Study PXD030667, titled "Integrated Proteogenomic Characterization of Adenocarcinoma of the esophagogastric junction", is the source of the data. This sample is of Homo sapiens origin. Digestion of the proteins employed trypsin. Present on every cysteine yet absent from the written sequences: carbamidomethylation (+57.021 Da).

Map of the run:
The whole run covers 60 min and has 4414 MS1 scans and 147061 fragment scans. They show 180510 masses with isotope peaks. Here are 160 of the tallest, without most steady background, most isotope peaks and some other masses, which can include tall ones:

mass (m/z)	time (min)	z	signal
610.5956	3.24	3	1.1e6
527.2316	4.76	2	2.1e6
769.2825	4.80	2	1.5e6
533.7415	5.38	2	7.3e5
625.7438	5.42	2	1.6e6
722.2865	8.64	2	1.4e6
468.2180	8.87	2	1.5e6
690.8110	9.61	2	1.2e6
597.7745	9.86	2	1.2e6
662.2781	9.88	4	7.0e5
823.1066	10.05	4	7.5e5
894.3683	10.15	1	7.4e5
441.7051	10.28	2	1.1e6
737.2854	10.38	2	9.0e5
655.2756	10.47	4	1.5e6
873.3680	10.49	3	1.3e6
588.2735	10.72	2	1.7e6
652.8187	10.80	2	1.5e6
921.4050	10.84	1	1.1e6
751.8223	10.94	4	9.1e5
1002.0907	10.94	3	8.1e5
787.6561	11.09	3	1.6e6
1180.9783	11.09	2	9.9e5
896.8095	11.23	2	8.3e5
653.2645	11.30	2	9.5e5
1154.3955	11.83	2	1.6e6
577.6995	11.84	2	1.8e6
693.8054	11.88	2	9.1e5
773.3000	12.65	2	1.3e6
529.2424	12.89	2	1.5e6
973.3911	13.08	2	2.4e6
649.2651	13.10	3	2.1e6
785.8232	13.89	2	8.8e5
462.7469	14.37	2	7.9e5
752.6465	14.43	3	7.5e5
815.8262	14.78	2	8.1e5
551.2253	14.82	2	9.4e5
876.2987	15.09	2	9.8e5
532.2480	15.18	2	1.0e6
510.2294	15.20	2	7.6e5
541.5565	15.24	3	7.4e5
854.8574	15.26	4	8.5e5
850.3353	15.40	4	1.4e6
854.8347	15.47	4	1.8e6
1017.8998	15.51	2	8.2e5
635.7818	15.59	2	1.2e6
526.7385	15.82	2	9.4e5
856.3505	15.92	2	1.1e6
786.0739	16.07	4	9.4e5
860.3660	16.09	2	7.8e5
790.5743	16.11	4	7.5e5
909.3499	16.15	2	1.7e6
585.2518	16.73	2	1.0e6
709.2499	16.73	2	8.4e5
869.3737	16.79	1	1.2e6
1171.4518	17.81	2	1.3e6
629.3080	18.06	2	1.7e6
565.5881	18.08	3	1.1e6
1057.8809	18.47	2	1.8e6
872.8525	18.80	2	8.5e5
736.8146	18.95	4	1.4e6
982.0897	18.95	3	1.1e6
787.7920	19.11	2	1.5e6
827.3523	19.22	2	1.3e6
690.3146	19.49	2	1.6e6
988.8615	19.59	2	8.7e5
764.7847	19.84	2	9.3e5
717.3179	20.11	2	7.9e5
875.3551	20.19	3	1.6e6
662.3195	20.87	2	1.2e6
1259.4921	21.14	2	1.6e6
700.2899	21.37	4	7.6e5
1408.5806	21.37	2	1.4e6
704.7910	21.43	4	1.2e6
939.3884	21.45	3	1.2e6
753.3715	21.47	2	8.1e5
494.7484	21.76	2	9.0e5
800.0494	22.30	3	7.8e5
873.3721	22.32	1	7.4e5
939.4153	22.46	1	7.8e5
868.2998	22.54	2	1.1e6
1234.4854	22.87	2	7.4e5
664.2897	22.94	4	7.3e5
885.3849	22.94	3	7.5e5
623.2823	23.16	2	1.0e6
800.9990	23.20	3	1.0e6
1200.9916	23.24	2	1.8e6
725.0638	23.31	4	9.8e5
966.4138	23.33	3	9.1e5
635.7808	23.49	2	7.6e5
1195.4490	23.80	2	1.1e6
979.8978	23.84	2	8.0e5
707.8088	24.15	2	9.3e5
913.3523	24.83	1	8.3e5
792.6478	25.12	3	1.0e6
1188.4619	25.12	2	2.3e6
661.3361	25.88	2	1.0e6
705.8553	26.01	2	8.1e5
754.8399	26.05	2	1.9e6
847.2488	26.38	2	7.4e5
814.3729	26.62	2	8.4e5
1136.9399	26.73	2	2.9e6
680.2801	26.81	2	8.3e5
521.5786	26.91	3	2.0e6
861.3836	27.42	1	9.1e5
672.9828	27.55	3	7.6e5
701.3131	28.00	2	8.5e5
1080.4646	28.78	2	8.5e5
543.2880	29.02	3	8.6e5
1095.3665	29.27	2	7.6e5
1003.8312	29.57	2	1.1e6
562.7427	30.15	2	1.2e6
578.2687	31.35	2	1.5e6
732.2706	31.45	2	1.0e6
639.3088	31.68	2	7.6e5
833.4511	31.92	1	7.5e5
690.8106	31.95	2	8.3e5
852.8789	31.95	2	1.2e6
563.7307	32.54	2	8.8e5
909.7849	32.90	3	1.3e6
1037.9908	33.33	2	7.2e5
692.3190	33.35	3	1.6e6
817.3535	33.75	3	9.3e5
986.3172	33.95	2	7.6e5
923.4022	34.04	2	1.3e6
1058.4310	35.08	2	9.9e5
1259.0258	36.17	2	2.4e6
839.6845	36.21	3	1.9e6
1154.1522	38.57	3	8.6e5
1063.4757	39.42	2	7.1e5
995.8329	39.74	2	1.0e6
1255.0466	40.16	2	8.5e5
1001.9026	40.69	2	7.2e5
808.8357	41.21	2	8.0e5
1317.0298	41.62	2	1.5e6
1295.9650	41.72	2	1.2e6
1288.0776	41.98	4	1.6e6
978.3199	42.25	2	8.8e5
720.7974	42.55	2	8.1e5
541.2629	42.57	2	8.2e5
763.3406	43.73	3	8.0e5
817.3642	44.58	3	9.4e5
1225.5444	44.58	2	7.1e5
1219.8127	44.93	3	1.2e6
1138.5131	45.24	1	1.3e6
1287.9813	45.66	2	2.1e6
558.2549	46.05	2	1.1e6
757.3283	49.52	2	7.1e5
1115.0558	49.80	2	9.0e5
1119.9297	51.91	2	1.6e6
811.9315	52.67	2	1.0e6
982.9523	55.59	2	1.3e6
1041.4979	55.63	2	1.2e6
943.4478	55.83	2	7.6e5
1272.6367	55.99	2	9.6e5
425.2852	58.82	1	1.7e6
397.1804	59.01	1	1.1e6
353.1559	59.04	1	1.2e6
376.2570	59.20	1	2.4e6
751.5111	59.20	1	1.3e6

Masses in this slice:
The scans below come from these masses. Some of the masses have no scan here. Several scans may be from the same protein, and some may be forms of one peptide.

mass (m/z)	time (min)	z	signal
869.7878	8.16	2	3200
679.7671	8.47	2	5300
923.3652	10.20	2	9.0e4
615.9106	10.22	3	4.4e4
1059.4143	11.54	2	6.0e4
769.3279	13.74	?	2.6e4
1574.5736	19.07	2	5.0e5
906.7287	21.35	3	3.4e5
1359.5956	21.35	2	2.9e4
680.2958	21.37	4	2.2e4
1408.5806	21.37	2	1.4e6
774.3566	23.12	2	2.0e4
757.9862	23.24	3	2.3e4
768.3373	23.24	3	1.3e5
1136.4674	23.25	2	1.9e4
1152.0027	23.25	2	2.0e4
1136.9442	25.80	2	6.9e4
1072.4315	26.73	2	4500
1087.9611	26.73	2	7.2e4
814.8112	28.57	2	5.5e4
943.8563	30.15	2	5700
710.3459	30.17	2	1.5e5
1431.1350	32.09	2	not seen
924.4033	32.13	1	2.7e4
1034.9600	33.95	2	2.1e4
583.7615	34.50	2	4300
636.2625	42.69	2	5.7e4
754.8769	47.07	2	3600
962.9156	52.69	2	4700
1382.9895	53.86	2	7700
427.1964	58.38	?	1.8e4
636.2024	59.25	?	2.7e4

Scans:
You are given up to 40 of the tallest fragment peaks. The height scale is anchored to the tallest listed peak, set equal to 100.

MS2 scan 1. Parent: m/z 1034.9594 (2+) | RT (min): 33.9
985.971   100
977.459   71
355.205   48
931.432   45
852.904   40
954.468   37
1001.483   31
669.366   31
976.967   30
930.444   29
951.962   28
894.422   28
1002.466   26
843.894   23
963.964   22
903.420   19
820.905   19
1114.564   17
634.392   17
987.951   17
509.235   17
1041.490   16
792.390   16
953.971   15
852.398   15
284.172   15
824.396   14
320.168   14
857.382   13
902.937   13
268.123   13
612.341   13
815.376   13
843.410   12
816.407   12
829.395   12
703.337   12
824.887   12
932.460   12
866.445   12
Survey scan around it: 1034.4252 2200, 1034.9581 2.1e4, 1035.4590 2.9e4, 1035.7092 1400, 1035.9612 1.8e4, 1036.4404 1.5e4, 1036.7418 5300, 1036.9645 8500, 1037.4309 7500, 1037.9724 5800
Sequences that fit:
  S(ph)PTGPSNSFLANM(ox)GGTVAHK: 0.80
  SPTGPSNS(ph)FLANM(ox)GGTVAHK: 0.10
  SPTGPS(ph)NSFLANM(ox)GGTVAHK: 0.10
Fragment annotation (first sequence): y2 +HK = 284.172, y3 +A = 355.205, y6 +GTV = 612.341, y7 +G = 669.366, y8 +M(ox) = 816.407, y9 +N = 930.444, y10 +A = 1001.483, y11 +L = 1114.564, y17^2 = 852.398, y18^2 +T = 902.937, y9-CH4SO = 866.445, y16-NH3^2 = 815.376, y17-H2O^2 = 843.410, y17-NH3^2 = 843.894, y18-NH3^2 = 894.422, b6-H3PO4 = 509.235, b9-H3PO4 = 857.382, b11-H3PO4 = 1041.490, precursor-H3PO4^2 = 985.971

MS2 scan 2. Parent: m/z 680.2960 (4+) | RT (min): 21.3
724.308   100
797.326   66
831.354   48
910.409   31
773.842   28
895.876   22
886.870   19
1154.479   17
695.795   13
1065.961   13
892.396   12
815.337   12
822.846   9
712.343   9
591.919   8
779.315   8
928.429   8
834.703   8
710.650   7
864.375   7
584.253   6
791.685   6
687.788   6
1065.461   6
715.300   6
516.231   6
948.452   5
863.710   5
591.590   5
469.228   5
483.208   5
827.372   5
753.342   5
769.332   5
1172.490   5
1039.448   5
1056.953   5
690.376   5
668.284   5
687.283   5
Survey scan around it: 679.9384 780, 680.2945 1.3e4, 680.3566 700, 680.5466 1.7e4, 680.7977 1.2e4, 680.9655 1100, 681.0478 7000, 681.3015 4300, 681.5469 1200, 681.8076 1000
Sequences that fit:
  ESEDKPEIEDVGS(-h2o)DEEEEKKDGDK: 0.60
  ESEDKPEIEDVGSD(-h2o)EEEEKKDGDK: 0.15
  ESEDKPEIEDVGSDE(-h2o)EEEKKDGDK: 0.05
  ESEDKPEIEDVGSDEE(-h2o)EEKKDGDK: 0.05
Fragment annotation (first sequence): y6 = 690.376, y8 +EE = 948.452, y12^2 = 695.795, y13^2 +G = 724.308, y13^3 = 483.208, y14^2 +V = 773.842, y14^3 = 516.231, y15^2 +D = 831.354, y16^2 +E = 895.876, y19^2 +PEI = 1065.461, y19^3 = 710.650, y20^3 +K = 753.342, y21^3 +D = 791.685, y22^3 +E = 834.703, y23^3 +S = 863.710, b7 = 815.337, b8 +I = 928.429, b10 +ED = 1172.490, y12-NH3^2 = 687.283, y13-H2O^2 = 715.300, y15-NH3^2 = 822.846, y16-H2O^2 = 886.870, y19-NH3^2 = 1056.953, b6-H2O = 668.284, b7-H2O = 797.326, b8-H2O = 910.409, b9-H2O = 1039.448, b10-H2O = 1154.479, int. PEIE = 469.228, int. PEIED = 584.253, y12-NH3^2 13C = 687.788, y19^2 13C = 1065.961

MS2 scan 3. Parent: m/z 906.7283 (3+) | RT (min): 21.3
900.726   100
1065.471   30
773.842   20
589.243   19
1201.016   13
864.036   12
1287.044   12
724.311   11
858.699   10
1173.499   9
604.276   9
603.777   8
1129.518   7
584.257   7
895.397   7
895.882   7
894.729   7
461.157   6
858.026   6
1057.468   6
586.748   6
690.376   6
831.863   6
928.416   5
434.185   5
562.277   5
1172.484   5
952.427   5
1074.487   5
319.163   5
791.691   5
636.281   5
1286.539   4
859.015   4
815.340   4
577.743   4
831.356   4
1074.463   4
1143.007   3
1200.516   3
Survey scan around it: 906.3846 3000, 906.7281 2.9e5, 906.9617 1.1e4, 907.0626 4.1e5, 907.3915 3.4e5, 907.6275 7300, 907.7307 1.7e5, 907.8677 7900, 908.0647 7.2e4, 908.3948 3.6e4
Sequences that fit:
  ESEDKPEIEDVGS(-h2o)DEEEEKKDGDK: 0.70
  ESEDKPEIEDVGSD(-h2o)EEEEKKDGDK: 0.15
Fragment annotation (first sequence): y3 +GDK = 319.163, y4 +D = 434.185, y5 +K = 562.277, y6 +K = 690.376, y10^2 = 603.777, y13^2 +GS(-h2o)D = 724.311, y14^2 +V = 773.842, y15^2 +D = 831.356, y16^2 +E = 895.882, y17^2 +I = 952.427, y19^2 +PE = 1065.471, y20^2 +K = 1129.518, y21^3 +D = 791.691, b4 = 461.157, b5 +K = 589.243, b7 +PE = 815.340, b8 +I = 928.416, b9 +E = 1057.468, b10 +D = 1172.484, b10^2 = 586.748, b11^2 +V = 636.281, b20^2 = 1143.007, b21^2 +D = 1200.516, b23^2 +GD = 1286.539, b10-H2O^2 = 577.743, precursor-H2O^3 = 900.726, int. PEIED = 584.257, y10^2 13C = 604.276, y15^2 13C = 831.863, b23^2 13C = 1287.044

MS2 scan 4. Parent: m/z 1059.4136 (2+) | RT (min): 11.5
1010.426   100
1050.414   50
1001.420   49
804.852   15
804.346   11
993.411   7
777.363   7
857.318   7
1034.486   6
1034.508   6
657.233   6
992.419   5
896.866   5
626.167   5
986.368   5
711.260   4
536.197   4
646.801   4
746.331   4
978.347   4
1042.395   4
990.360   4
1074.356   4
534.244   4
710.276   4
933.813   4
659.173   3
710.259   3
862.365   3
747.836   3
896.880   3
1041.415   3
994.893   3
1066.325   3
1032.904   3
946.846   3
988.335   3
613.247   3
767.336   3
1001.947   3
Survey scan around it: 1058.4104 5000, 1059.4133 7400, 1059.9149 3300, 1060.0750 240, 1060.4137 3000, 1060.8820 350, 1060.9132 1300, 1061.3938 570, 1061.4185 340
Sequences that fit:
  EVS(ph)DDEAEEKEDKEEEK: 0.99
Fragment annotation: y4 = 534.244, y6 +DK = 777.363, y8 +KE = 1034.508, y10^2 +EE = 646.801, y13^2 +DEA = 804.346, y16^2 +VS(ph)D = 994.893, b5 = 626.167, b14^2 = 857.318, b16^2 +EE = 986.368, b6-H3PO4 = 657.233, b9-H2O = 1066.325, precursor-H3PO4^2 = 1010.426, precursor-H2O^2 = 1050.414, y13^2 13C = 804.852

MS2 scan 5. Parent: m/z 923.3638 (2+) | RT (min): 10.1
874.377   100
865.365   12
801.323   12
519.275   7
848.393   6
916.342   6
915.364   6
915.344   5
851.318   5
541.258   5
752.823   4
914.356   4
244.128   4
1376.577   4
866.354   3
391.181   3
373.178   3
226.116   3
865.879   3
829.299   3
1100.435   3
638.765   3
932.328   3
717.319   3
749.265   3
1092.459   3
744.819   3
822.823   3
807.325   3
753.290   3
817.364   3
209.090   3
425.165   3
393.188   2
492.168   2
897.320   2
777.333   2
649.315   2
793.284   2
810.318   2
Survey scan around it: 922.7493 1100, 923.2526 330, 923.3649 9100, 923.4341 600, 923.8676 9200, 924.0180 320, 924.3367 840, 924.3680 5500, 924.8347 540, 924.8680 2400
Sequences that fit:
  DKEVS(ph)DDEAEEKEDK: 0.99
Fragment annotation: y3 +EDK = 391.181, y4 +K = 519.275, y7 +AEE = 848.393, y9 +DE = 1092.459, b2 +DK = 244.128, y11-H3PO4^2 = 638.765, y13-H3PO4^2 = 752.823, y13-NH3^2 = 793.284, b2-H2O = 226.116, b5-H3PO4 = 541.258, b10-H3PO4 = 1100.435, b14-H3PO4^2 = 801.323, precursor-H3PO4^2 = 874.377, precursor-H2O^2 = 914.356

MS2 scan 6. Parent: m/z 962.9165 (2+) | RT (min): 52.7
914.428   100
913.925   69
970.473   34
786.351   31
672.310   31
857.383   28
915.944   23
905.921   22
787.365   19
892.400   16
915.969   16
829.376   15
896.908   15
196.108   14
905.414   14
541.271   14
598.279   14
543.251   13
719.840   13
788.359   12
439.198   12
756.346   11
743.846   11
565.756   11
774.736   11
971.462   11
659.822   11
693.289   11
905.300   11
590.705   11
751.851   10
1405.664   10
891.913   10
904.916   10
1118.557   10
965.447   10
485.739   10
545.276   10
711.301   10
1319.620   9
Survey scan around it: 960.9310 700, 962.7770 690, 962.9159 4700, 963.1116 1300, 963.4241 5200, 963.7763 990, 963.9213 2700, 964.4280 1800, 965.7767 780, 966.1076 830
Sequences that fit:
  S(ph)PTGPSNSFLANMGGTVAH: 0.85
Fragment annotation: y6 = 541.271, y7 +M = 672.310, y8 +N = 786.351, y9 +A = 857.383, y10 +L = 970.473, y10^2 = 485.739, y15^2 = 751.851, precursor-H3PO4^2 = 913.925, precursor-H3PO4^2 13C = 914.428

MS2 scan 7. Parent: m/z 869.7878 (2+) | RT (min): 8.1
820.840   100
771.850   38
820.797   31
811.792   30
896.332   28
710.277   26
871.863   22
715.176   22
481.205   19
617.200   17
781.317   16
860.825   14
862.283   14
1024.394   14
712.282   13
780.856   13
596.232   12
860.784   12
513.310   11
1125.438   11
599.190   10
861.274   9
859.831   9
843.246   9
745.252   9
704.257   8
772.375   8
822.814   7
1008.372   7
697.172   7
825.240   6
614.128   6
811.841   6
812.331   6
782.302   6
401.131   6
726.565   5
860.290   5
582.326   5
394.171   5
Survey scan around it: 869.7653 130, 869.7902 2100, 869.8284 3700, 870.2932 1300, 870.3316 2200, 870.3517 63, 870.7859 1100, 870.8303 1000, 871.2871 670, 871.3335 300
Sequences that fit:
  DTDS(ph)DTQDANDSSCK: 0.70
  DT(ph)DSDTQDANDSSCK: 0.25
Fragment annotation (first sequence): y3 +SCK = 394.171, y4 +S = 481.205, y5 +D = 596.232, y6 +N = 710.277, y7 +A = 781.317, y8 +D = 896.332, y9 +Q = 1024.394, y10 +T = 1125.438, b5 = 614.128, b6 +T = 715.176, b7 +Q = 843.246, b4-H3PO4 = 401.131, b6-H3PO4 = 617.200, b6-H2O = 697.172, b7-H3PO4 = 745.252, b7-H2O = 825.240, b8-H3PO4 = 860.290, precursor-H3PO4^2 = 820.797, precursor-H2O^2 = 860.784, precursor-NH3^2 = 861.274

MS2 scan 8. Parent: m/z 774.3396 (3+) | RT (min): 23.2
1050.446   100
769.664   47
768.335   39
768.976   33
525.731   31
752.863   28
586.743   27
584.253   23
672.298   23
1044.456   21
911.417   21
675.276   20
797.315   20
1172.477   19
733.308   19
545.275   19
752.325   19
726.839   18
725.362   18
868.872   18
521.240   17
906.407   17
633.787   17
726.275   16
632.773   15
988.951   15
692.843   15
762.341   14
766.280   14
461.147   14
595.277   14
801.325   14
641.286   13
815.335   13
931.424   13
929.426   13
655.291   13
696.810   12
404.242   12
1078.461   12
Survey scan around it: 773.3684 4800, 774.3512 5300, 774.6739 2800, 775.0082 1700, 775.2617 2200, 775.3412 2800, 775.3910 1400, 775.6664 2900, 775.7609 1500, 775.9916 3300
Sequences that fit:
  ESEDKPEIEDVGSDEEEEKK: 0.90
Fragment annotation: y3 +EKK = 404.242, y7 = 906.407, y9 +GS = 1050.446, y9^2 = 525.731, y11^2 +DV = 632.773, b4 = 461.147, b7 +KPE = 815.335, b10 +IED = 1172.477, b10^2 = 586.743, y18-NH3^2 = 1044.456, b7-H2O = 797.315, precursor-H2O^3 = 768.335, int. PEIED = 584.253

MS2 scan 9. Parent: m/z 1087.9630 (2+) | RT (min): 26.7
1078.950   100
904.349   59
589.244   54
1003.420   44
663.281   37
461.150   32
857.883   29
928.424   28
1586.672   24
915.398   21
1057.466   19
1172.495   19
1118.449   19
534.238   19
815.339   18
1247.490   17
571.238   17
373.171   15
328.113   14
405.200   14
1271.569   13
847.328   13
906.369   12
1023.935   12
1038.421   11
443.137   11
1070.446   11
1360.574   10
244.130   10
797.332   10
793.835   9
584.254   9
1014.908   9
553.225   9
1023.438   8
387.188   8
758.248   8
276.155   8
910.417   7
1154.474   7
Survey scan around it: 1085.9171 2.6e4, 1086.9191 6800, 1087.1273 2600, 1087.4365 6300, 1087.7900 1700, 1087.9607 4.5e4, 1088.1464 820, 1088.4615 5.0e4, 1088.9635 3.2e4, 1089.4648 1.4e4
Against scan 8, this peptide measures about 146.09 Da lighter. The peaks in common include scan 8's b4, b7 and b10. Moved by the same mass: that scan's y9 to 904.349 (y8 here).
Sequences that fit:
  ESEDKPEIEDVGS(-h2o)DEEEEK: 0.70
  ESEDKPEIEDVGSD(-h2o)EEEEK: 0.15
Fragment annotation (first sequence): y2 +EK = 276.155, y3 +E = 405.200, y4 +E = 534.238, y5 +E = 663.281, y7 +S(-h2o)D = 847.328, y8 +G = 904.349, y9 +V = 1003.420, y10 +D = 1118.449, y11 +E = 1247.490, y12 +I = 1360.574, y14 +PE = 1586.672, y14^2 = 793.835, y15^2 +K = 857.883, y16^2 +D = 915.398, y18^2 +SE = 1023.438, b4 = 461.150, b5 +K = 589.244, b7 +PE = 815.339, b8 +I = 928.424, b9 +E = 1057.466, b10 +D = 1172.495, b11 +V = 1271.569, b18^2 = 1014.908, y3-H2O = 387.188, b3-H2O = 328.113, b4-H2O = 443.137, b5-H2O = 571.238, b7-H2O = 797.332, b8-H2O = 910.417, b10-H2O = 1154.474, precursor-H2O^2 = 1078.950, int. DK = 244.130, int. EDK = 373.171, int. PEIED = 584.254, y18^2 13C = 1023.935

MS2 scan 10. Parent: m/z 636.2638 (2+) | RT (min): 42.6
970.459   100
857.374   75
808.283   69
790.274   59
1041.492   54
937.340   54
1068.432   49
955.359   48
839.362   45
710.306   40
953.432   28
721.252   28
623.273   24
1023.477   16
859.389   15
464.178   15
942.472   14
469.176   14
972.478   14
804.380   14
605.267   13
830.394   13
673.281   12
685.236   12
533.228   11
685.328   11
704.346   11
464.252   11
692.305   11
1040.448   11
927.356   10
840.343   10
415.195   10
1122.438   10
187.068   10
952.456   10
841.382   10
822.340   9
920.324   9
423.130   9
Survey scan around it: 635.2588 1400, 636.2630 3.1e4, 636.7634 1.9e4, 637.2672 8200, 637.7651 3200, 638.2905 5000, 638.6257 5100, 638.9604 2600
Sequences that fit:
  S(ph)PTGPSNSFLAN: 0.95
Fragment annotation: y4 = 464.252, b4 = 423.130, b7 +PSN = 721.252, b8 +S = 808.283, b9 +F = 955.359, b10 +L = 1068.432, y2-NH3 = 187.068, b7-H3PO4 = 623.273, b8-H3PO4 = 710.306, b8-H2O = 790.274, b9-H3PO4 = 857.374, b9-H2O = 937.340, b10-H3PO4 = 970.459, b11-H3PO4 = 1041.492, b11-NH3 = 1122.438, a9 = 927.356, a10 = 1040.448

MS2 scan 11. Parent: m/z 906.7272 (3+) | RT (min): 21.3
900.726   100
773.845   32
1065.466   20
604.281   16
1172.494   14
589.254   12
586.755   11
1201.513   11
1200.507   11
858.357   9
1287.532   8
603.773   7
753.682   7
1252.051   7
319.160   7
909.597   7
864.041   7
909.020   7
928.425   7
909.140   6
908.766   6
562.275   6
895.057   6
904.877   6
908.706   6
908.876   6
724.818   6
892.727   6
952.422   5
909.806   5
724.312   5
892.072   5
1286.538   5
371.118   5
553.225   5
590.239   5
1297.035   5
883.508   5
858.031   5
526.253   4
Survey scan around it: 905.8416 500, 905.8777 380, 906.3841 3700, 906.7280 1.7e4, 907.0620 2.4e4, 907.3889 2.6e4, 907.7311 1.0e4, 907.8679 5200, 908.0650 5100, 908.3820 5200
Sequences that fit:
  ESEDKPEIEDVGS(-h2o)DEEEEKKDGDK: 0.25
  ESEDKPEIEDVGSD(-h2o)EEEEKKDGDK: 0.05
Fragment annotation (first sequence): y3 +GDK = 319.160, y5 +KD = 562.275, y10^2 = 603.773, y13^2 +GS(-h2o)D = 724.312, y14^2 +V = 773.845, y17^2 +IED = 952.422, y19^2 +PE = 1065.466, b5 = 589.254, b8 +PEI = 928.425, b10 +ED = 1172.494, b10^2 = 586.755, b21^2 = 1200.507, b23^2 +GD = 1286.538, precursor-H2O^3 = 900.726, int. GS(-h2o)DE = 371.118, y13^2 13C = 724.818

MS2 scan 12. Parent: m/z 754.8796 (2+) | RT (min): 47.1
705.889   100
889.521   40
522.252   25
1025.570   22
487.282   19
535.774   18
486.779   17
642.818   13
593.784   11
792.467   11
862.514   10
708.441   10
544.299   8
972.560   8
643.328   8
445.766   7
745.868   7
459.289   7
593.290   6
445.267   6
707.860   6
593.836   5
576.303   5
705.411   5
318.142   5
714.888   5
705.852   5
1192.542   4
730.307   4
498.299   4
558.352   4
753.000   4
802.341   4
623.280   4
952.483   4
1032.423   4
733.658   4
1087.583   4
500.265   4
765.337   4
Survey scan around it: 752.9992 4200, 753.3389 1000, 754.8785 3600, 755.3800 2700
Sequences that fit:
  (pyro)-QIVDT(ph)PPHVAAGLK: 0.99
Fragment annotation: y5 = 459.289, y6 +V = 558.352, y8 +PH = 792.467, y9 +P = 889.521, y9^2 = 445.267, y10^2 +T(ph) = 535.774, y11^2 +D = 593.290, y12^2 +V = 642.818, b11 = 1192.542, y10-H3PO4 = 972.560, y10-H3PO4^2 = 486.779, y11-H3PO4 = 1087.583, y11-H3PO4^2 = 544.299, y12-H3PO4^2 = 593.836, b5-H3PO4 = 522.252, b9-H3PO4 = 952.483, b12-H3PO4^2 = 576.303, precursor-H3PO4^2 = 705.889, precursor-H2O^2 = 745.868, y10-H3PO4^2 13C = 487.282

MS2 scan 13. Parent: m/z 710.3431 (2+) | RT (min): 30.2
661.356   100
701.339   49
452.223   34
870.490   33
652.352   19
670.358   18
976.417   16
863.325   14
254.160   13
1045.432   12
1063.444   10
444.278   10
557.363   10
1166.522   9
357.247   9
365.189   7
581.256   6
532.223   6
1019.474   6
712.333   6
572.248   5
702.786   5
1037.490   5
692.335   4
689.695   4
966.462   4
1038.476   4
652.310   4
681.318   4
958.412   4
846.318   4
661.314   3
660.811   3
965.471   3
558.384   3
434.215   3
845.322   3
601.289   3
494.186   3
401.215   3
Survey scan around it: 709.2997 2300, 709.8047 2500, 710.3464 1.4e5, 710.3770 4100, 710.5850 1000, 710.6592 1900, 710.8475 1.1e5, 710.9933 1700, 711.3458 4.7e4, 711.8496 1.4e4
Sequences that fit:
  RPES(ph)PSEISPIK: 0.99
Fragment annotation: y3 +PIK = 357.247, y4 +S = 444.278, y5 +I = 557.363, y8 +PSE = 870.490, y9 +S(ph) = 1037.490, y10 +E = 1166.522, b2 +RP = 254.160, b7 = 863.325, b8 +I = 976.417, b9 +S = 1063.444, b9^2 = 532.223, y9-H2O = 1019.474, b3-H2O = 365.189, b4-H3PO4 = 452.223, b7-H2O = 845.322, b9-H3PO4 = 965.471, b9-H2O = 1045.432, precursor-H3PO4^2 = 661.356, precursor-H2O^2 = 701.339

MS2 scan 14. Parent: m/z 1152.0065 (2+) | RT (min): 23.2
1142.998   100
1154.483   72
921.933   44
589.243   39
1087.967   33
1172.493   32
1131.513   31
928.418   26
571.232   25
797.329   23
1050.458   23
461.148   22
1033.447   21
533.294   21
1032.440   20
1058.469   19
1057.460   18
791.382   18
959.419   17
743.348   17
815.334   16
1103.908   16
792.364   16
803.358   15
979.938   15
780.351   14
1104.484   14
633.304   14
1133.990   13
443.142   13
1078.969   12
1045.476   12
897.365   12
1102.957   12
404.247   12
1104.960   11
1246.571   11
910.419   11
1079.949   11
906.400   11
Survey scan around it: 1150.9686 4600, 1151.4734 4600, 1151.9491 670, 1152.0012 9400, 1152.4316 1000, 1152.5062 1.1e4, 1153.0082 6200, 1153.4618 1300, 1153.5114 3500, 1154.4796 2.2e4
Against scan 8, the neutral mass is about 18.00 Da lighter. The peaks in common include scan 8's b4, b7, b10, y3 and y7. Shifted by that mass: that scan's y9 to 1032.440.
Sequences that fit:
  ESEDKPEIEDVGS(-h2o)DEEEEKK: 0.85
Fragment annotation: y3 +EKK = 404.247, y4 +E = 533.294, y6 +EE = 791.382, y7 +D = 906.400, y9 +GS(-h2o) = 1032.440, y10 +V = 1131.513, y16^2 = 921.933, b4 = 461.148, b5 +K = 589.243, b7 +PE = 815.334, b8 +I = 928.418, b9 +E = 1057.460, b10 +D = 1172.493, y19-NH3^2 = 1078.969, b4-H2O = 443.142, b5-H2O = 571.232, b7-H2O = 797.329, b8-H2O = 910.419, b10-H2O = 1154.483, precursor-H2O^2 = 1142.998, y9 13C = 1033.447, b9 13C = 1058.469

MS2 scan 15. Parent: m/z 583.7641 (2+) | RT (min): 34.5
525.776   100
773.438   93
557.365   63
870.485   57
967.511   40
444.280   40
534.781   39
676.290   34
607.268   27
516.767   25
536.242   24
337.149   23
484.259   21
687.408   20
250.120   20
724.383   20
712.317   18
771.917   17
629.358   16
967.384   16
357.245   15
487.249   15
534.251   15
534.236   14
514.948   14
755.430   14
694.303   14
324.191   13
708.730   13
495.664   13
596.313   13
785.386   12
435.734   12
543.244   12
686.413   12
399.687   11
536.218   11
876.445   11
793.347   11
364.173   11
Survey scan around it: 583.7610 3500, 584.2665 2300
Relative to scan 13, the neutral mass is about 253.16 Da lighter. Recurring here: scan 13's y3, y4, y5 and y8.
Sequences that fit:
  ES(ph)PSEISPIK: 0.99
Fragment annotation: y3 +PIK = 357.245, y4 +S = 444.280, y5 +I = 557.365, y6 +E = 686.413, y7 +S = 773.438, y8 +P = 870.485, y7-H2O = 755.430, b7-H3PO4 = 712.317, precursor-H3PO4^2 = 534.781

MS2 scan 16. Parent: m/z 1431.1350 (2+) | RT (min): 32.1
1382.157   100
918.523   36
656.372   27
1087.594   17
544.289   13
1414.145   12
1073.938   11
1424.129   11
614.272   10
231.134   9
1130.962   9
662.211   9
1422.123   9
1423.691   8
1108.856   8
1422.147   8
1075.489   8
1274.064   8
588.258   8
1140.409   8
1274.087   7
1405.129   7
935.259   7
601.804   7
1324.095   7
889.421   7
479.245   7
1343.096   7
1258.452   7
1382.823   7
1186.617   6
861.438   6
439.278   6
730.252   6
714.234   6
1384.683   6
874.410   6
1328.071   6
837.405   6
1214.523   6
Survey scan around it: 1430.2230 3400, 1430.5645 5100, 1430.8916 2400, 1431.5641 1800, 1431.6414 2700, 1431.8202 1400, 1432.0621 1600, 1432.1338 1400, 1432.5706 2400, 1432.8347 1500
Sequences that fit:
  SEVTSQSGLSNSS(ph)DSLDSSTRPPSVTR: 0.25
  SEVTSQSGLSNS(ph)SDSLDSSTRPPSVTR: 0.15
  SEVTSQSGLSNSSDS(ph)LDSSTRPPSVTR: 0.15
Fragment annotation (first sequence): y6 = 656.372, y10 = 1087.594, b9 = 889.421, y16-H3PO4^2 = 837.405, y23-NH3^2 = 1214.523, b6-H2O = 614.272, precursor-H3PO4^2 = 1382.157, precursor-H2O^2 = 1422.147

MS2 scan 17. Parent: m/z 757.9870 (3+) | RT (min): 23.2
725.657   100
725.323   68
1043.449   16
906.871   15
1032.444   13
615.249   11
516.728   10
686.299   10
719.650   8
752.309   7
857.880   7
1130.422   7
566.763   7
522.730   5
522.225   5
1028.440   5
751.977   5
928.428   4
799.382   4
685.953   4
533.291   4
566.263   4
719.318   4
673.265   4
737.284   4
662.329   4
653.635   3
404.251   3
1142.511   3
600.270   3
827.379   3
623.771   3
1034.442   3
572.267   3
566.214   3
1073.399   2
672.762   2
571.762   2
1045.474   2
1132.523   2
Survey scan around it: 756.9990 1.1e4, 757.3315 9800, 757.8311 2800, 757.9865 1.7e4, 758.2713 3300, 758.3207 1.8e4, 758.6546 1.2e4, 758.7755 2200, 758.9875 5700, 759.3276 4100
Sequences that fit:
  SEDKPEIEDVGS(ph)DEEEEKK: 0.99
Fragment annotation: y3 +EKK = 404.251, y4 +E = 533.291, y5 +E = 662.329, y8 +S(ph)DE = 1073.399, y9 +G = 1130.422, y10^2 +V = 615.249, y11^2 +D = 672.762, y12^2 +E = 737.284, y15^2 +PEI = 906.871, y17^2 +DK = 1028.440, y17^3 = 685.953, b6 = 686.299, b7 +I = 799.382, b8 +E = 928.428, b9 +D = 1043.449, b9^2 = 522.225, b10 +V = 1142.511, b10^2 = 571.762, b11^2 +G = 600.270, y9-H3PO4 = 1032.444, y9-H3PO4^2 = 516.728, y10-H3PO4^2 = 566.263, y11-H3PO4^2 = 623.771, y15-H3PO4^2 = 857.880, precursor-H3PO4^3 = 725.323, precursor-H2O^3 = 751.977, precursor-NH3^3 = 752.309, b9^2 13C = 522.730, b10^2 13C = 572.267, y11^2 13C = 673.265, precursor-H3PO4^3 13C = 725.657

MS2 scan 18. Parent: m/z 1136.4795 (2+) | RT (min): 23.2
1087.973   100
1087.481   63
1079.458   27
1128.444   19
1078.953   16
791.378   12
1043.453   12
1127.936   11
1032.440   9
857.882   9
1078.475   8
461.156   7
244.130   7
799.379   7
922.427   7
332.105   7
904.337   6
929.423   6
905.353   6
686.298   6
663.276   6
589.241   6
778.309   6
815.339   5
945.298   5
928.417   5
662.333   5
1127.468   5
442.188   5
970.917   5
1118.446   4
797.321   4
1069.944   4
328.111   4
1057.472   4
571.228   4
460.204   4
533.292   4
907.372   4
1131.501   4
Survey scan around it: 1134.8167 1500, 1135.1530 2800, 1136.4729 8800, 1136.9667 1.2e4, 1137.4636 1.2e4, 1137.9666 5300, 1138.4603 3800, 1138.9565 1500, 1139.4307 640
Same neutral mass as scan 17, in a different charge state and at about the same time. Shared peaks include scan 17's b6, b7, b8, b9, y4 and y5.
Sequences that fit:
  SEDKPEIEDVGS(ph)DEEEEKK: 0.99
Fragment annotation: y4 = 533.292, y5 +E = 662.333, y6 +E = 791.378, y16^2 = 970.917, b3 +SED = 332.105, b4 +K = 460.204, b6 +PE = 686.298, b7 +I = 799.379, b8 +E = 928.417, b9 +D = 1043.453, y9-H3PO4 = 1032.440, y10-H3PO4 = 1131.501, y15-H3PO4^2 = 857.882, b4-H2O = 442.188, precursor-H3PO4^2 = 1087.481, precursor-H2O^2 = 1127.468, precursor-H3PO4^2 13C = 1087.973

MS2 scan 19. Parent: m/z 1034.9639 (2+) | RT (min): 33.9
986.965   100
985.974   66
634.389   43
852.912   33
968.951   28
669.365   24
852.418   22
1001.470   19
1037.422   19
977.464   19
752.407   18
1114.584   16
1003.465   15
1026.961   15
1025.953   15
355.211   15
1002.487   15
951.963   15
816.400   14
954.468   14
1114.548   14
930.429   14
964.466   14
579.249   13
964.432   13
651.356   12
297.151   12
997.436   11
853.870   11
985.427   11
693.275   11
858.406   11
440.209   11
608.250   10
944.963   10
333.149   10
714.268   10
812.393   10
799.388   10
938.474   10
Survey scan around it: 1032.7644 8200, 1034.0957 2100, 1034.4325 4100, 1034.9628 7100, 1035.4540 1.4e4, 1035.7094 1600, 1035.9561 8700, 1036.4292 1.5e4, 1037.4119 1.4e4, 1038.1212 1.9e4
Compared with scan 6, this peptide measures about 144.09 Da heavier. Moved by the same mass: scan 6's y7 to 816.400 (y8 here), y8 to 930.429 (y9 here), y9 to 1001.470 (y10 here), y10 to 1114.584 (y11 here).
Sequences that fit:
  S(ph)PTGPSNSFLANM(ox)GGTVAHK: 0.55
  SPTGPS(ph)NSFLANM(ox)GGTVAHK: 0.10
  SPTGPSNS(ph)FLANM(ox)GGTVAHK: 0.10
  SPT(ph)GPSNSFLANM(ox)GGTVAHK: 0.10
Fragment annotation (first sequence): y3 +AHK = 355.211, y7 = 669.365, y8 +M(ox) = 816.400, y9 +N = 930.429, y10 +A = 1001.470, y11 +L = 1114.584, y17^2 = 852.418, y7-H2O = 651.356, y8-CH4SO = 752.407, y8-NH3 = 799.388, precursor-H3PO4^2 = 985.974, precursor-H2O^2 = 1025.953, int. PTGPS = 440.209, y17^2 13C = 852.912

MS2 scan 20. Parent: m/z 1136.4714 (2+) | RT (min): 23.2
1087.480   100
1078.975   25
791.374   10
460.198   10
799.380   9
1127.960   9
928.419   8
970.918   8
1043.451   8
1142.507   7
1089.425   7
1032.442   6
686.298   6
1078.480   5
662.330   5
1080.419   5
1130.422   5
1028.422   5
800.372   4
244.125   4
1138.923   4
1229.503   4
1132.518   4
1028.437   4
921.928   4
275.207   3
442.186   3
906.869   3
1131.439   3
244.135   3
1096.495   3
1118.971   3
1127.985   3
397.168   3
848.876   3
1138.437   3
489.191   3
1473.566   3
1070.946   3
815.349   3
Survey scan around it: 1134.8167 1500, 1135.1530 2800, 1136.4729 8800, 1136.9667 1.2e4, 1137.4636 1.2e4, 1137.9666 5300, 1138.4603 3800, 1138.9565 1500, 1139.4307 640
Same neutral mass as scan 17, in a different charge state and at about the same time. Recurring here: that scan's b7, b8, b9, b10, y5, y9, y15^2 and y17^2.
Sequences that fit:
  SEDKPEIEDVGS(ph)DEEEEKK: 0.99
Fragment annotation: y2 +KK = 275.207, y5 +EEE = 662.330, y6 +E = 791.374, y9 +GS(ph)D = 1130.422, y10 +V = 1229.503, y12 +ED = 1473.566, y15^2 +PEI = 906.869, y16^2 +K = 970.918, y17^2 +D = 1028.437, b4 = 460.198, b6 +PE = 686.298, b7 +I = 799.380, b8 +E = 928.419, b9 +D = 1043.451, b10 +V = 1142.507, y9-H3PO4 = 1032.442, y16-H3PO4^2 = 921.928, b4-H2O = 442.186, precursor-H3PO4^2 = 1087.480, precursor-NH3^2 = 1127.960

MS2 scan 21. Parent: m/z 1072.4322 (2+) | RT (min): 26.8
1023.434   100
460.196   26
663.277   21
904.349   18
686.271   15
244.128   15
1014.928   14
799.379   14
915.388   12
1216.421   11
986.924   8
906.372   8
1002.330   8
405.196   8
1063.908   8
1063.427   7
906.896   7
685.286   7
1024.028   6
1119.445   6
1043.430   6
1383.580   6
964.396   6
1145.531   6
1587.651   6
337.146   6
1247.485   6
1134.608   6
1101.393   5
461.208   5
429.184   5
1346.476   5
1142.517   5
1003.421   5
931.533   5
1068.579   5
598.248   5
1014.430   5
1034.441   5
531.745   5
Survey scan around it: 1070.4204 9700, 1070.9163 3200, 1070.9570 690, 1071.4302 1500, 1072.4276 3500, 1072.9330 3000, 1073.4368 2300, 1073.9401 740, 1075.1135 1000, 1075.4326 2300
Relative to scan 20, this peptide measures about 128.08 Da lighter. The peaks in common include scan 20's b7 and b10. Moved by the same mass: that scan's y9 to 1002.330 (y8 here).
Sequences that fit:
  SEDKPEIEDVGS(ph)DEEEEK: 0.90
Fragment annotation: y3 +EEK = 405.196, y5 +EE = 663.277, y8 +GS(ph)D = 1002.330, y9 +V = 1101.393, y10 +D = 1216.421, b7 = 799.379, b10 +EDV = 1142.517, y8-H3PO4 = 904.349, y9-H3PO4 = 1003.421, y11-H3PO4 = 1247.485, y16-H3PO4^2 = 915.388, b13-H3PO4 = 1383.580, precursor-H3PO4^2 = 1023.434, precursor-NH3^2 = 1063.908, int. DK = 244.128

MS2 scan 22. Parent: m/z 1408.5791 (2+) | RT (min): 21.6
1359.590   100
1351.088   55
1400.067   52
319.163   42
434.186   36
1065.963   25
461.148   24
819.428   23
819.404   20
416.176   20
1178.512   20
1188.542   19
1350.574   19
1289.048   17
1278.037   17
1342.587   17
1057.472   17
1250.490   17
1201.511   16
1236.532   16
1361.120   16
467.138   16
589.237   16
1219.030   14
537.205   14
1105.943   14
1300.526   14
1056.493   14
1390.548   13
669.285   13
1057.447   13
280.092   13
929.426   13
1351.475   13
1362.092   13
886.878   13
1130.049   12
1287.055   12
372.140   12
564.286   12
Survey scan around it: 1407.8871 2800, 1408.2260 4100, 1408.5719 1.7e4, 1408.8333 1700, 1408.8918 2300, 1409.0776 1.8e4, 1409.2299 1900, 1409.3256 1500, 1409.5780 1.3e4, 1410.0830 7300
Relative to scan 14, this peptide measures about 513.15 Da heavier. Shared peaks include scan 14's b4, b5 and b9. Moved by the same mass, divided by the ion's charge: scan 14's y16^2 to 1178.512 (y20^2 here).
Sequences that fit:
  ESEDKPEIEDVGS(ph)DEEEEKKDGDK: 0.90
Fragment annotation: y3 +GDK = 319.163, y4 +D = 434.186, y7 +EKK = 819.428, y20^2 = 1178.512, y22^2 +ED = 1300.526, b4 = 461.148, b5 +K = 589.237, b9 = 1057.472, b22^2 = 1278.037, y4-H2O = 416.176, y10-H2O = 1188.542, y19-NH3^2 = 1105.943, b6-NH3 = 669.285, precursor-H3PO4^2 = 1359.590, precursor-NH3^2 = 1400.067

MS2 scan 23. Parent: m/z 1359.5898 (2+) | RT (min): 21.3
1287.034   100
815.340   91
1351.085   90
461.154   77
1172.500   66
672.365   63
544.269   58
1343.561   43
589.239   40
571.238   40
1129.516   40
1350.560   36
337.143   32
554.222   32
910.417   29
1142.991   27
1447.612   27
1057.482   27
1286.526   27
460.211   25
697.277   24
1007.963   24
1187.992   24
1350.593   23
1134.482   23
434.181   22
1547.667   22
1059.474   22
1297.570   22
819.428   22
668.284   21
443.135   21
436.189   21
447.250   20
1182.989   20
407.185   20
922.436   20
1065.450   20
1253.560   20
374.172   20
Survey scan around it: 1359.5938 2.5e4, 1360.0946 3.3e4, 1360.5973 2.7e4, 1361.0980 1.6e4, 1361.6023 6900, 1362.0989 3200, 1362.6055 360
Sequences that fit: none found

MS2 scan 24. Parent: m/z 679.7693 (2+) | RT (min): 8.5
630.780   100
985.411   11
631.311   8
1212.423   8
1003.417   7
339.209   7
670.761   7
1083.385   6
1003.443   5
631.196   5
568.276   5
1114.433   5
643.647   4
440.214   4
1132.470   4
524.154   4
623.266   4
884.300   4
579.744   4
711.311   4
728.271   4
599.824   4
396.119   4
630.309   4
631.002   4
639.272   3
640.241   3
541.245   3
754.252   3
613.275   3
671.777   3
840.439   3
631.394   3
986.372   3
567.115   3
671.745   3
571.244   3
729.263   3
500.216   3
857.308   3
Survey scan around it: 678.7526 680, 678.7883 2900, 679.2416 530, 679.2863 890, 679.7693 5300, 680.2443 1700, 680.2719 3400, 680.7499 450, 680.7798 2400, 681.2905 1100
Sequences that fit:
  KEVS(ph)DDEAEEK: 0.99
Fragment annotation: b6 = 754.252, b9 +EAE = 1083.385, b10 +E = 1212.423, y9-H3PO4 = 1003.417, y10-H3PO4 = 1132.470, b3-H2O = 339.209, b9-H3PO4 = 985.411, b10-H3PO4 = 1114.433, precursor-H3PO4^2 = 630.780, precursor-H2O^2 = 670.761, int. EVS(ph) = 396.119

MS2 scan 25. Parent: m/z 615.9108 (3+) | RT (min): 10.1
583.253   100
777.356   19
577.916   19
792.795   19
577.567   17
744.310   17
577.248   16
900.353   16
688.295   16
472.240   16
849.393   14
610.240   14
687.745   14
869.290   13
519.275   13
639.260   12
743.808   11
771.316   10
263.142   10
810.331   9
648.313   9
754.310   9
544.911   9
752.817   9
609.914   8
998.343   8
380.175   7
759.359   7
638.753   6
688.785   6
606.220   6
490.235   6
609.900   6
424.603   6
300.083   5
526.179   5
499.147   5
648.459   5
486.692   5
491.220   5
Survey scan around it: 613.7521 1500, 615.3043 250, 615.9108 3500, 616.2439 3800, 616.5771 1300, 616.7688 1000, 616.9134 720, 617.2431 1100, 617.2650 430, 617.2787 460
Sequences that fit:
  DKEVS(ph)DDEAEEKEDK: 0.99
Fragment annotation: y4 = 519.275, y5 +E = 648.313, y6 +E = 777.356, y11^2 = 687.745, y14^3 +KEV = 577.567, b4 = 472.240, b7 +S(ph)DD = 869.290, b8 +E = 998.343, b13^2 = 792.795, y6-H2O = 759.359, y6-H2O^2 = 380.175, y11-H3PO4^2 = 638.753, y12-H3PO4^2 = 688.295, y13-H3PO4^2 = 752.817, b7-H3PO4 = 771.316, b8-H3PO4 = 900.353, b9-H2O^2 = 526.179, b13-H3PO4^2 = 743.808, precursor-H3PO4^3 = 583.253, precursor-H2O^3 = 609.914, precursor-NH3^3 = 610.240, b13-H3PO4^2 13C = 744.310

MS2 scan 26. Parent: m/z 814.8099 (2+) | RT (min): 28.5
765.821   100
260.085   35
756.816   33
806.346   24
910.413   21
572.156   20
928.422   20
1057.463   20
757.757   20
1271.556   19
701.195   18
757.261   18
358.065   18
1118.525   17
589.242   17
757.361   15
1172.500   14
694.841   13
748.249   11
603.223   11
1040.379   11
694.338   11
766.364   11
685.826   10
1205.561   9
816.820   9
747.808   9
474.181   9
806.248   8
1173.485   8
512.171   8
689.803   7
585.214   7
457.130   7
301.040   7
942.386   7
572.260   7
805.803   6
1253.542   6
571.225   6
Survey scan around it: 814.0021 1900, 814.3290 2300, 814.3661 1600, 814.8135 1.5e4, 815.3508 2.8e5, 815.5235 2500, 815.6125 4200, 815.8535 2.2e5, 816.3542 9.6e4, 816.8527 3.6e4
Against scan 14, the neutral mass is about 674.39 Da lighter. Shared peaks include scan 14's b5, b8, b9 and b10. Shifted by that mass: scan 14's y10 to 457.130 (y4 here).
Sequences that fit:
  ESEDKPEIEDVGS(ph)D: 0.90
Fragment annotation: y2 +S(ph)D = 301.040, y3 +G = 358.065, y4 +V = 457.130, y5 +D = 572.156, y6 +E = 701.195, y9 +PEI = 1040.379, b5 = 589.242, b8 +PEI = 928.422, b9 +E = 1057.463, b10 +D = 1172.500, b11 +V = 1271.556, y3-H3PO4 = 260.085, y5-H3PO4 = 474.181, y6-H3PO4 = 603.223, y9-H3PO4 = 942.386, b5-H2O = 571.225, b8-H2O = 910.413, b11-H2O = 1253.542, precursor-H3PO4^2 = 765.821, precursor-H2O^2 = 805.803

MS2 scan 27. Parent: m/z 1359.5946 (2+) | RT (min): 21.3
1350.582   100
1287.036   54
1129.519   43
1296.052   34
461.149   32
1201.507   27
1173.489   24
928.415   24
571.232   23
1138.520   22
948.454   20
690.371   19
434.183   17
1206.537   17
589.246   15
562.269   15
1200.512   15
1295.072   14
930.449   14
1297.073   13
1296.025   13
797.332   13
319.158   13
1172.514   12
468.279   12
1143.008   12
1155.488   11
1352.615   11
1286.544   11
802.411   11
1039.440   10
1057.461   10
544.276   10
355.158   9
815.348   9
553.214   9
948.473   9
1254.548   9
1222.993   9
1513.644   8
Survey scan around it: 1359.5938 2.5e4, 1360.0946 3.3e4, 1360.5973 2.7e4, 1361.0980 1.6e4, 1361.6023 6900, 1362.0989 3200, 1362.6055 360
Compared with scan 14, this peptide measures about 415.18 Da heavier. The peaks in common include scan 14's b4, b5, b7, b8, b9 and b10. Shifted by that mass, divided by the ion's charge: scan 14's y4 to 948.473 (y8 here), y6 to 1206.537 (y10 here), y16^2 to 1129.519 (y20^2 here).
Sequences that fit:
  ESEDKPEIEDVGS(-h2o)DEEEEKKDGDK: 0.65
  ESEDKPEIEDVGSD(-h2o)EEEEKKDGDK: 0.15
Fragment annotation (first sequence): y3 +GDK = 319.158, y4 +D = 434.183, y6 +KK = 690.371, y8 +EE = 948.473, y10 +EE = 1206.537, y20^2 = 1129.519, y23^2 +SED = 1295.072, b4 = 461.149, b5 +K = 589.246, b7 +PE = 815.348, b8 +I = 928.415, b9 +E = 1057.461, b10 +D = 1172.514, b20^2 = 1143.008, b21^2 +D = 1200.512, b23^2 +GD = 1286.544, y5-H2O = 544.276, y8-H2O = 930.449, b5-H2O = 571.232, b7-H2O = 797.332, b9-H2O = 1039.440, b10-NH3 = 1155.488, b11-NH3 = 1254.548, precursor-H2O^2 = 1350.582, int. KPEI = 468.279

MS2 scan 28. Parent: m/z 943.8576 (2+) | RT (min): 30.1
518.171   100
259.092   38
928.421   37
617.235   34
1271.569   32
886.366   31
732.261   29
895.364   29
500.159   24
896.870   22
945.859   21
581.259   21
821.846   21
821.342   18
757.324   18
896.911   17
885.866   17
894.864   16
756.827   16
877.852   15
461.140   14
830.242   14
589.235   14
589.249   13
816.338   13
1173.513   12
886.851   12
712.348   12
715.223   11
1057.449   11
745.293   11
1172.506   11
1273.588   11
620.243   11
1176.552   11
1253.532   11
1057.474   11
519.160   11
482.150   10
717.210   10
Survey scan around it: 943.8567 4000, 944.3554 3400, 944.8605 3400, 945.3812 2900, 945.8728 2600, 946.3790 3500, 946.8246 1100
Relative to scan 26, this peptide measures about 258.10 Da heavier. Recurring here: that scan's b5, b8, b9, b10 and b11. Shifted by that mass: that scan's y4 to 715.223 (y6 here), y5 to 830.242 (y7 here).
Sequences that fit:
  ESEDKPEIEDVGS(ph)DEE: 0.90
Fragment annotation: y6 = 715.223, y7 +D = 830.242, b5 = 589.249, b8 +PEI = 928.421, b9 +E = 1057.474, b10 +D = 1172.506, b11 +V = 1271.569, y2-H2O = 259.092, y5-H3PO4 = 518.171, y6-H3PO4 = 617.235, y7-H3PO4 = 732.261, b14-H3PO4^2 = 756.827, b15-H3PO4^2 = 821.342, precursor-H3PO4^2 = 894.864, b14-H3PO4^2 13C = 757.324, b15-H3PO4^2 13C = 821.846, precursor-H3PO4^2 13C = 895.364, b10 13C = 1173.513

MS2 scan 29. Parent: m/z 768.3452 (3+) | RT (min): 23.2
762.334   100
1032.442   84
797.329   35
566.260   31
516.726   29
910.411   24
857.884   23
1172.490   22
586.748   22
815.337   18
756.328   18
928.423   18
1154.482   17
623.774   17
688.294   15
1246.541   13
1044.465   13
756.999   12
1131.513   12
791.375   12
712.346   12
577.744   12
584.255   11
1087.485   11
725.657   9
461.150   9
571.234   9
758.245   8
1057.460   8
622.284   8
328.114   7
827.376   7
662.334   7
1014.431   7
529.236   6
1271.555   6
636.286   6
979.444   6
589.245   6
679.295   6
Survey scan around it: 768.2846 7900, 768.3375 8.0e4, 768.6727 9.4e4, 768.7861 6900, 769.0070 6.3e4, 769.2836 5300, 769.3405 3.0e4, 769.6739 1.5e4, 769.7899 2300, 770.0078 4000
Same neutral mass as scan 14, at another charge and at about the same time. The peaks in common include scan 14's b5, b7, b8, b9, b10, y6, y9 and y10.
Sequences that fit:
  ESEDKPEIEDVGS(-h2o)DEEEEKK: 0.70
  ESEDKPEIEDVGSD(-h2o)EEEEKK: 0.15
Fragment annotation (first sequence): y5 = 662.334, y6 +E = 791.375, y9 +GS(-h2o)D = 1032.442, y9^2 = 516.726, y10 +V = 1131.513, y10^2 = 566.260, y11 +D = 1246.541, y11^2 = 623.774, y12^2 +E = 688.294, y15^2 +PEI = 857.884, y17^2 +DK = 979.444, y19^2 +SE = 1087.485, b4 = 461.150, b5 +K = 589.245, b7 +PE = 815.337, b8 +I = 928.423, b9 +E = 1057.460, b9^2 = 529.236, b10 +D = 1172.490, b10^2 = 586.748, b11 +V = 1271.555, b11^2 = 636.286, y9-H2O = 1014.431, y12-H2O^2 = 679.295, b3-H2O = 328.114, b5-H2O = 571.234, b7-H2O = 797.329, b8-H2O = 910.411, b10-H2O = 1154.482, b10-H2O^2 = 577.744, precursor-H2O^3 = 762.334, int. PEIED = 584.255

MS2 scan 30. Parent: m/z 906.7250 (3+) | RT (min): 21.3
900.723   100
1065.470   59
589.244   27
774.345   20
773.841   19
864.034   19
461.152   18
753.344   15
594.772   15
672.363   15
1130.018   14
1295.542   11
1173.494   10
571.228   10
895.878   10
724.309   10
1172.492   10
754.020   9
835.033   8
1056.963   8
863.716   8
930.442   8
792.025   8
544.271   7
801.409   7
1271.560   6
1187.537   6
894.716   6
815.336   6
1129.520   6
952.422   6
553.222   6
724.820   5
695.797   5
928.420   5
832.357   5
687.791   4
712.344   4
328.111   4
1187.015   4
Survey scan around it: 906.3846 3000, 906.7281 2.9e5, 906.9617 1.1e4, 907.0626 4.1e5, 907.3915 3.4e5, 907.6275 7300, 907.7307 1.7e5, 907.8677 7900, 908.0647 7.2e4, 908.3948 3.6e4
Sequences that fit:
  ESEDKPEIEDVGSDEEEEKKDGD(-h2o)K: 0.45
  ESEDKPEIEDVGSDEEEEKKD(-h2o)GDK: 0.45
Fragment annotation (first sequence): y5 = 544.271, y6 +K = 672.363, y7 +E = 801.409, y8 +E = 930.442, y10^2 +EE = 594.772, y12^2 +SD = 695.797, y13^2 +G = 724.309, y14^2 +V = 773.841, y16^2 +ED = 895.878, y17^2 +I = 952.422, y19^2 +PE = 1065.470, y20^2 +K = 1129.520, y21^2 +D = 1187.015, y23^3 +SE = 863.716, b4 = 461.152, b5 +K = 589.244, b7 +PE = 815.336, b8 +I = 928.420, b10 +ED = 1172.492, b11 +V = 1271.560, y19-NH3^2 = 1056.963, b3-H2O = 328.111, b5-H2O = 571.228, precursor-H2O^3 = 900.723, y14^2 13C = 774.345, y20^2 13C = 1130.018, b10 13C = 1173.494

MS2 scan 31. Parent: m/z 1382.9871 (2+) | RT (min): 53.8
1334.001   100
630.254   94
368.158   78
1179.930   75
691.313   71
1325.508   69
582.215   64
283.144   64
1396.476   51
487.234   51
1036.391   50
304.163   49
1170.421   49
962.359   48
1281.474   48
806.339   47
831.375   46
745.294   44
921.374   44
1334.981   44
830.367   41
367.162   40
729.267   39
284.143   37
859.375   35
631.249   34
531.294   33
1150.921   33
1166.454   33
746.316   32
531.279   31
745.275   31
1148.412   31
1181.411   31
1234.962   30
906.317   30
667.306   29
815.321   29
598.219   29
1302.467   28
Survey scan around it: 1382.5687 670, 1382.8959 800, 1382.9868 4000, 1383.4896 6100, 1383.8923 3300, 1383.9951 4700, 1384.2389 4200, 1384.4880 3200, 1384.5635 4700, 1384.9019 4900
Sequences that fit:
  YFGFDDLSES(ph)EDDEDDDCQVER: 0.60
  YFGFDDLS(ph)ESEDDEDDDCQVER: 0.30
Fragment annotation (first sequence): y2 +ER = 304.163, y4 +QV = 531.294, y5 +C = 691.313, y6 +D = 806.339, y7 +D = 921.374, y8 +D = 1036.391, b3 +YFG = 368.158, b5 +FD = 630.254, b6 +D = 745.275, y9-NH3 = 1148.412, a2 = 283.144, precursor-H3PO4^2 = 1334.001

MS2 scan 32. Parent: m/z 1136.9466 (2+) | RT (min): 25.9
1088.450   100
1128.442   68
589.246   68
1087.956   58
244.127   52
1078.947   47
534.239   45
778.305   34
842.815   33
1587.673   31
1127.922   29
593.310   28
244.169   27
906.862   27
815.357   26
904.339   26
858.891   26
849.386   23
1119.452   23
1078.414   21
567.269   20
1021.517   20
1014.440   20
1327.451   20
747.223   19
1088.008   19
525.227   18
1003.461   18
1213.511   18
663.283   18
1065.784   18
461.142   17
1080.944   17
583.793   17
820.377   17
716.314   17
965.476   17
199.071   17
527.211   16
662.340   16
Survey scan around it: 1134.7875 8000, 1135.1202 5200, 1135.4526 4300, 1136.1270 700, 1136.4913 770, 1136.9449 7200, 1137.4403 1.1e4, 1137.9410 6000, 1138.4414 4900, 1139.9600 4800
Sequences that fit:
  ESEDKPEIEDVGS(ph)DEEEEK: 0.90
Fragment annotation: y4 = 534.239, y5 +E = 663.283, y6 +D = 778.305, y14^2 = 842.815, y15^2 +K = 906.862, b5 = 589.246, b7 +PE = 815.357, y8-H3PO4 = 904.339, y11-H2O = 1327.451, b2-H2O = 199.071, precursor-H3PO4^2 = 1087.956, precursor-H2O^2 = 1127.922, precursor-NH3^2 = 1128.442, int. DK = 244.127, precursor-H3PO4^2 13C = 1088.450

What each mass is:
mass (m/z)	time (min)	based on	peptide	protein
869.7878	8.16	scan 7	DTDS(ph)DTQDANDSSCK (site uncertain)	DLGAP4
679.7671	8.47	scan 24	KEVS(ph)DDEAEEK	HSP90AA1
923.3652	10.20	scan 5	DKEVS(ph)DDEAEEKEDK	HSP90AA1
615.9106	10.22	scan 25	DKEVS(ph)DDEAEEKEDK	HSP90AA1
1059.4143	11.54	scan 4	EVS(ph)DDEAEEKEDKEEEK	HSP90AA1
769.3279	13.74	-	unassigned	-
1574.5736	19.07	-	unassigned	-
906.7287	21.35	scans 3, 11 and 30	ESEDKPEIEDVGS(-h2o)DEEEEKKDGDK (site uncertain)	HSP90AA1
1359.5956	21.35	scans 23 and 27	ESEDKPEIEDVGS(-h2o)DEEEEKKDGDK (uncertain)	HSP90AA1, if the peptide is right
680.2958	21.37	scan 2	ESEDKPEIEDVGS(-h2o)DEEEEKKDGDK (site uncertain)	HSP90AA1
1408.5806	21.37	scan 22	ESEDKPEIEDVGS(ph)DEEEEKKDGDK	HSP90AA1
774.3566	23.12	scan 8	ESEDKPEIEDVGSDEEEEKK	HSP90AA1
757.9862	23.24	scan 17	SEDKPEIEDVGS(ph)DEEEEKK	HSP90AA1
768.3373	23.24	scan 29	ESEDKPEIEDVGS(-h2o)DEEEEKK (site uncertain)	HSP90AA1
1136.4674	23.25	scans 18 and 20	SEDKPEIEDVGS(ph)DEEEEKK	HSP90AA1
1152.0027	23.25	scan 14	ESEDKPEIEDVGS(-h2o)DEEEEKK	HSP90AA1
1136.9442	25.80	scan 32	ESEDKPEIEDVGS(ph)DEEEEK	HSP90AA1
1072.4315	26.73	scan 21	SEDKPEIEDVGS(ph)DEEEEK	HSP90AA1
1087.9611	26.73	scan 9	ESEDKPEIEDVGS(-h2o)DEEEEK (site uncertain)	HSP90AA1
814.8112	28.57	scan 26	ESEDKPEIEDVGS(ph)D	HSP90AA1
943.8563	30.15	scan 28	ESEDKPEIEDVGS(ph)DEE	HSP90AA1
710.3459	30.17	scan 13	RPES(ph)PSEISPIK	WAPL
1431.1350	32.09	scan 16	SEVTSQSGLSNSS(ph)DSLDSSTRPPSVTR (only a guess)	DLGAP4, if the peptide is right
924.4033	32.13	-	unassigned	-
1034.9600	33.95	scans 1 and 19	S(ph)PTGPSNSFLANM(ox)GGTVAHK (site uncertain)	RBM17
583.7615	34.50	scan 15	ES(ph)PSEISPIK	WAPL
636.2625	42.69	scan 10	S(ph)PTGPSNSFLAN	RBM17
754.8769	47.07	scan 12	(pyro)-QIVDT(ph)PPHVAAGLK	RBM17
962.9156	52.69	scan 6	S(ph)PTGPSNSFLANMGGTVAH	RBM17
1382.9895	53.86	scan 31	YFGFDDLSES(ph)EDDEDDDCQVER (site uncertain)	WAPL
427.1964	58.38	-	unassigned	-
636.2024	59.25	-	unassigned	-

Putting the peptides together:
- Scans 1, 6, 10, 12 and 19: 4 peptides of Splicing factor 45 (RBM17, Q96I25). These scans cover residues 67-80 and 222-241 of its 401 residues.
- Scans 2, 3, 4, 5, 8, 9, 14, 17, 18, 20, 21, 22, 24, 25, 26, 28, 29, 30 and 32: 10 peptides of Heat shock protein HSP 90-alpha (HSP90AA1, P07900). These scans cover residues 227-245 and 251-274 of its 732 residues. Scans 11 and 27 may belong here too.
- Scans 13, 15 and 31: 3 peptides of Wings apart-like protein homolog (WAPL, Q7Z5K2). These scans cover residues 218-229 and 452-473 of its 1190 residues.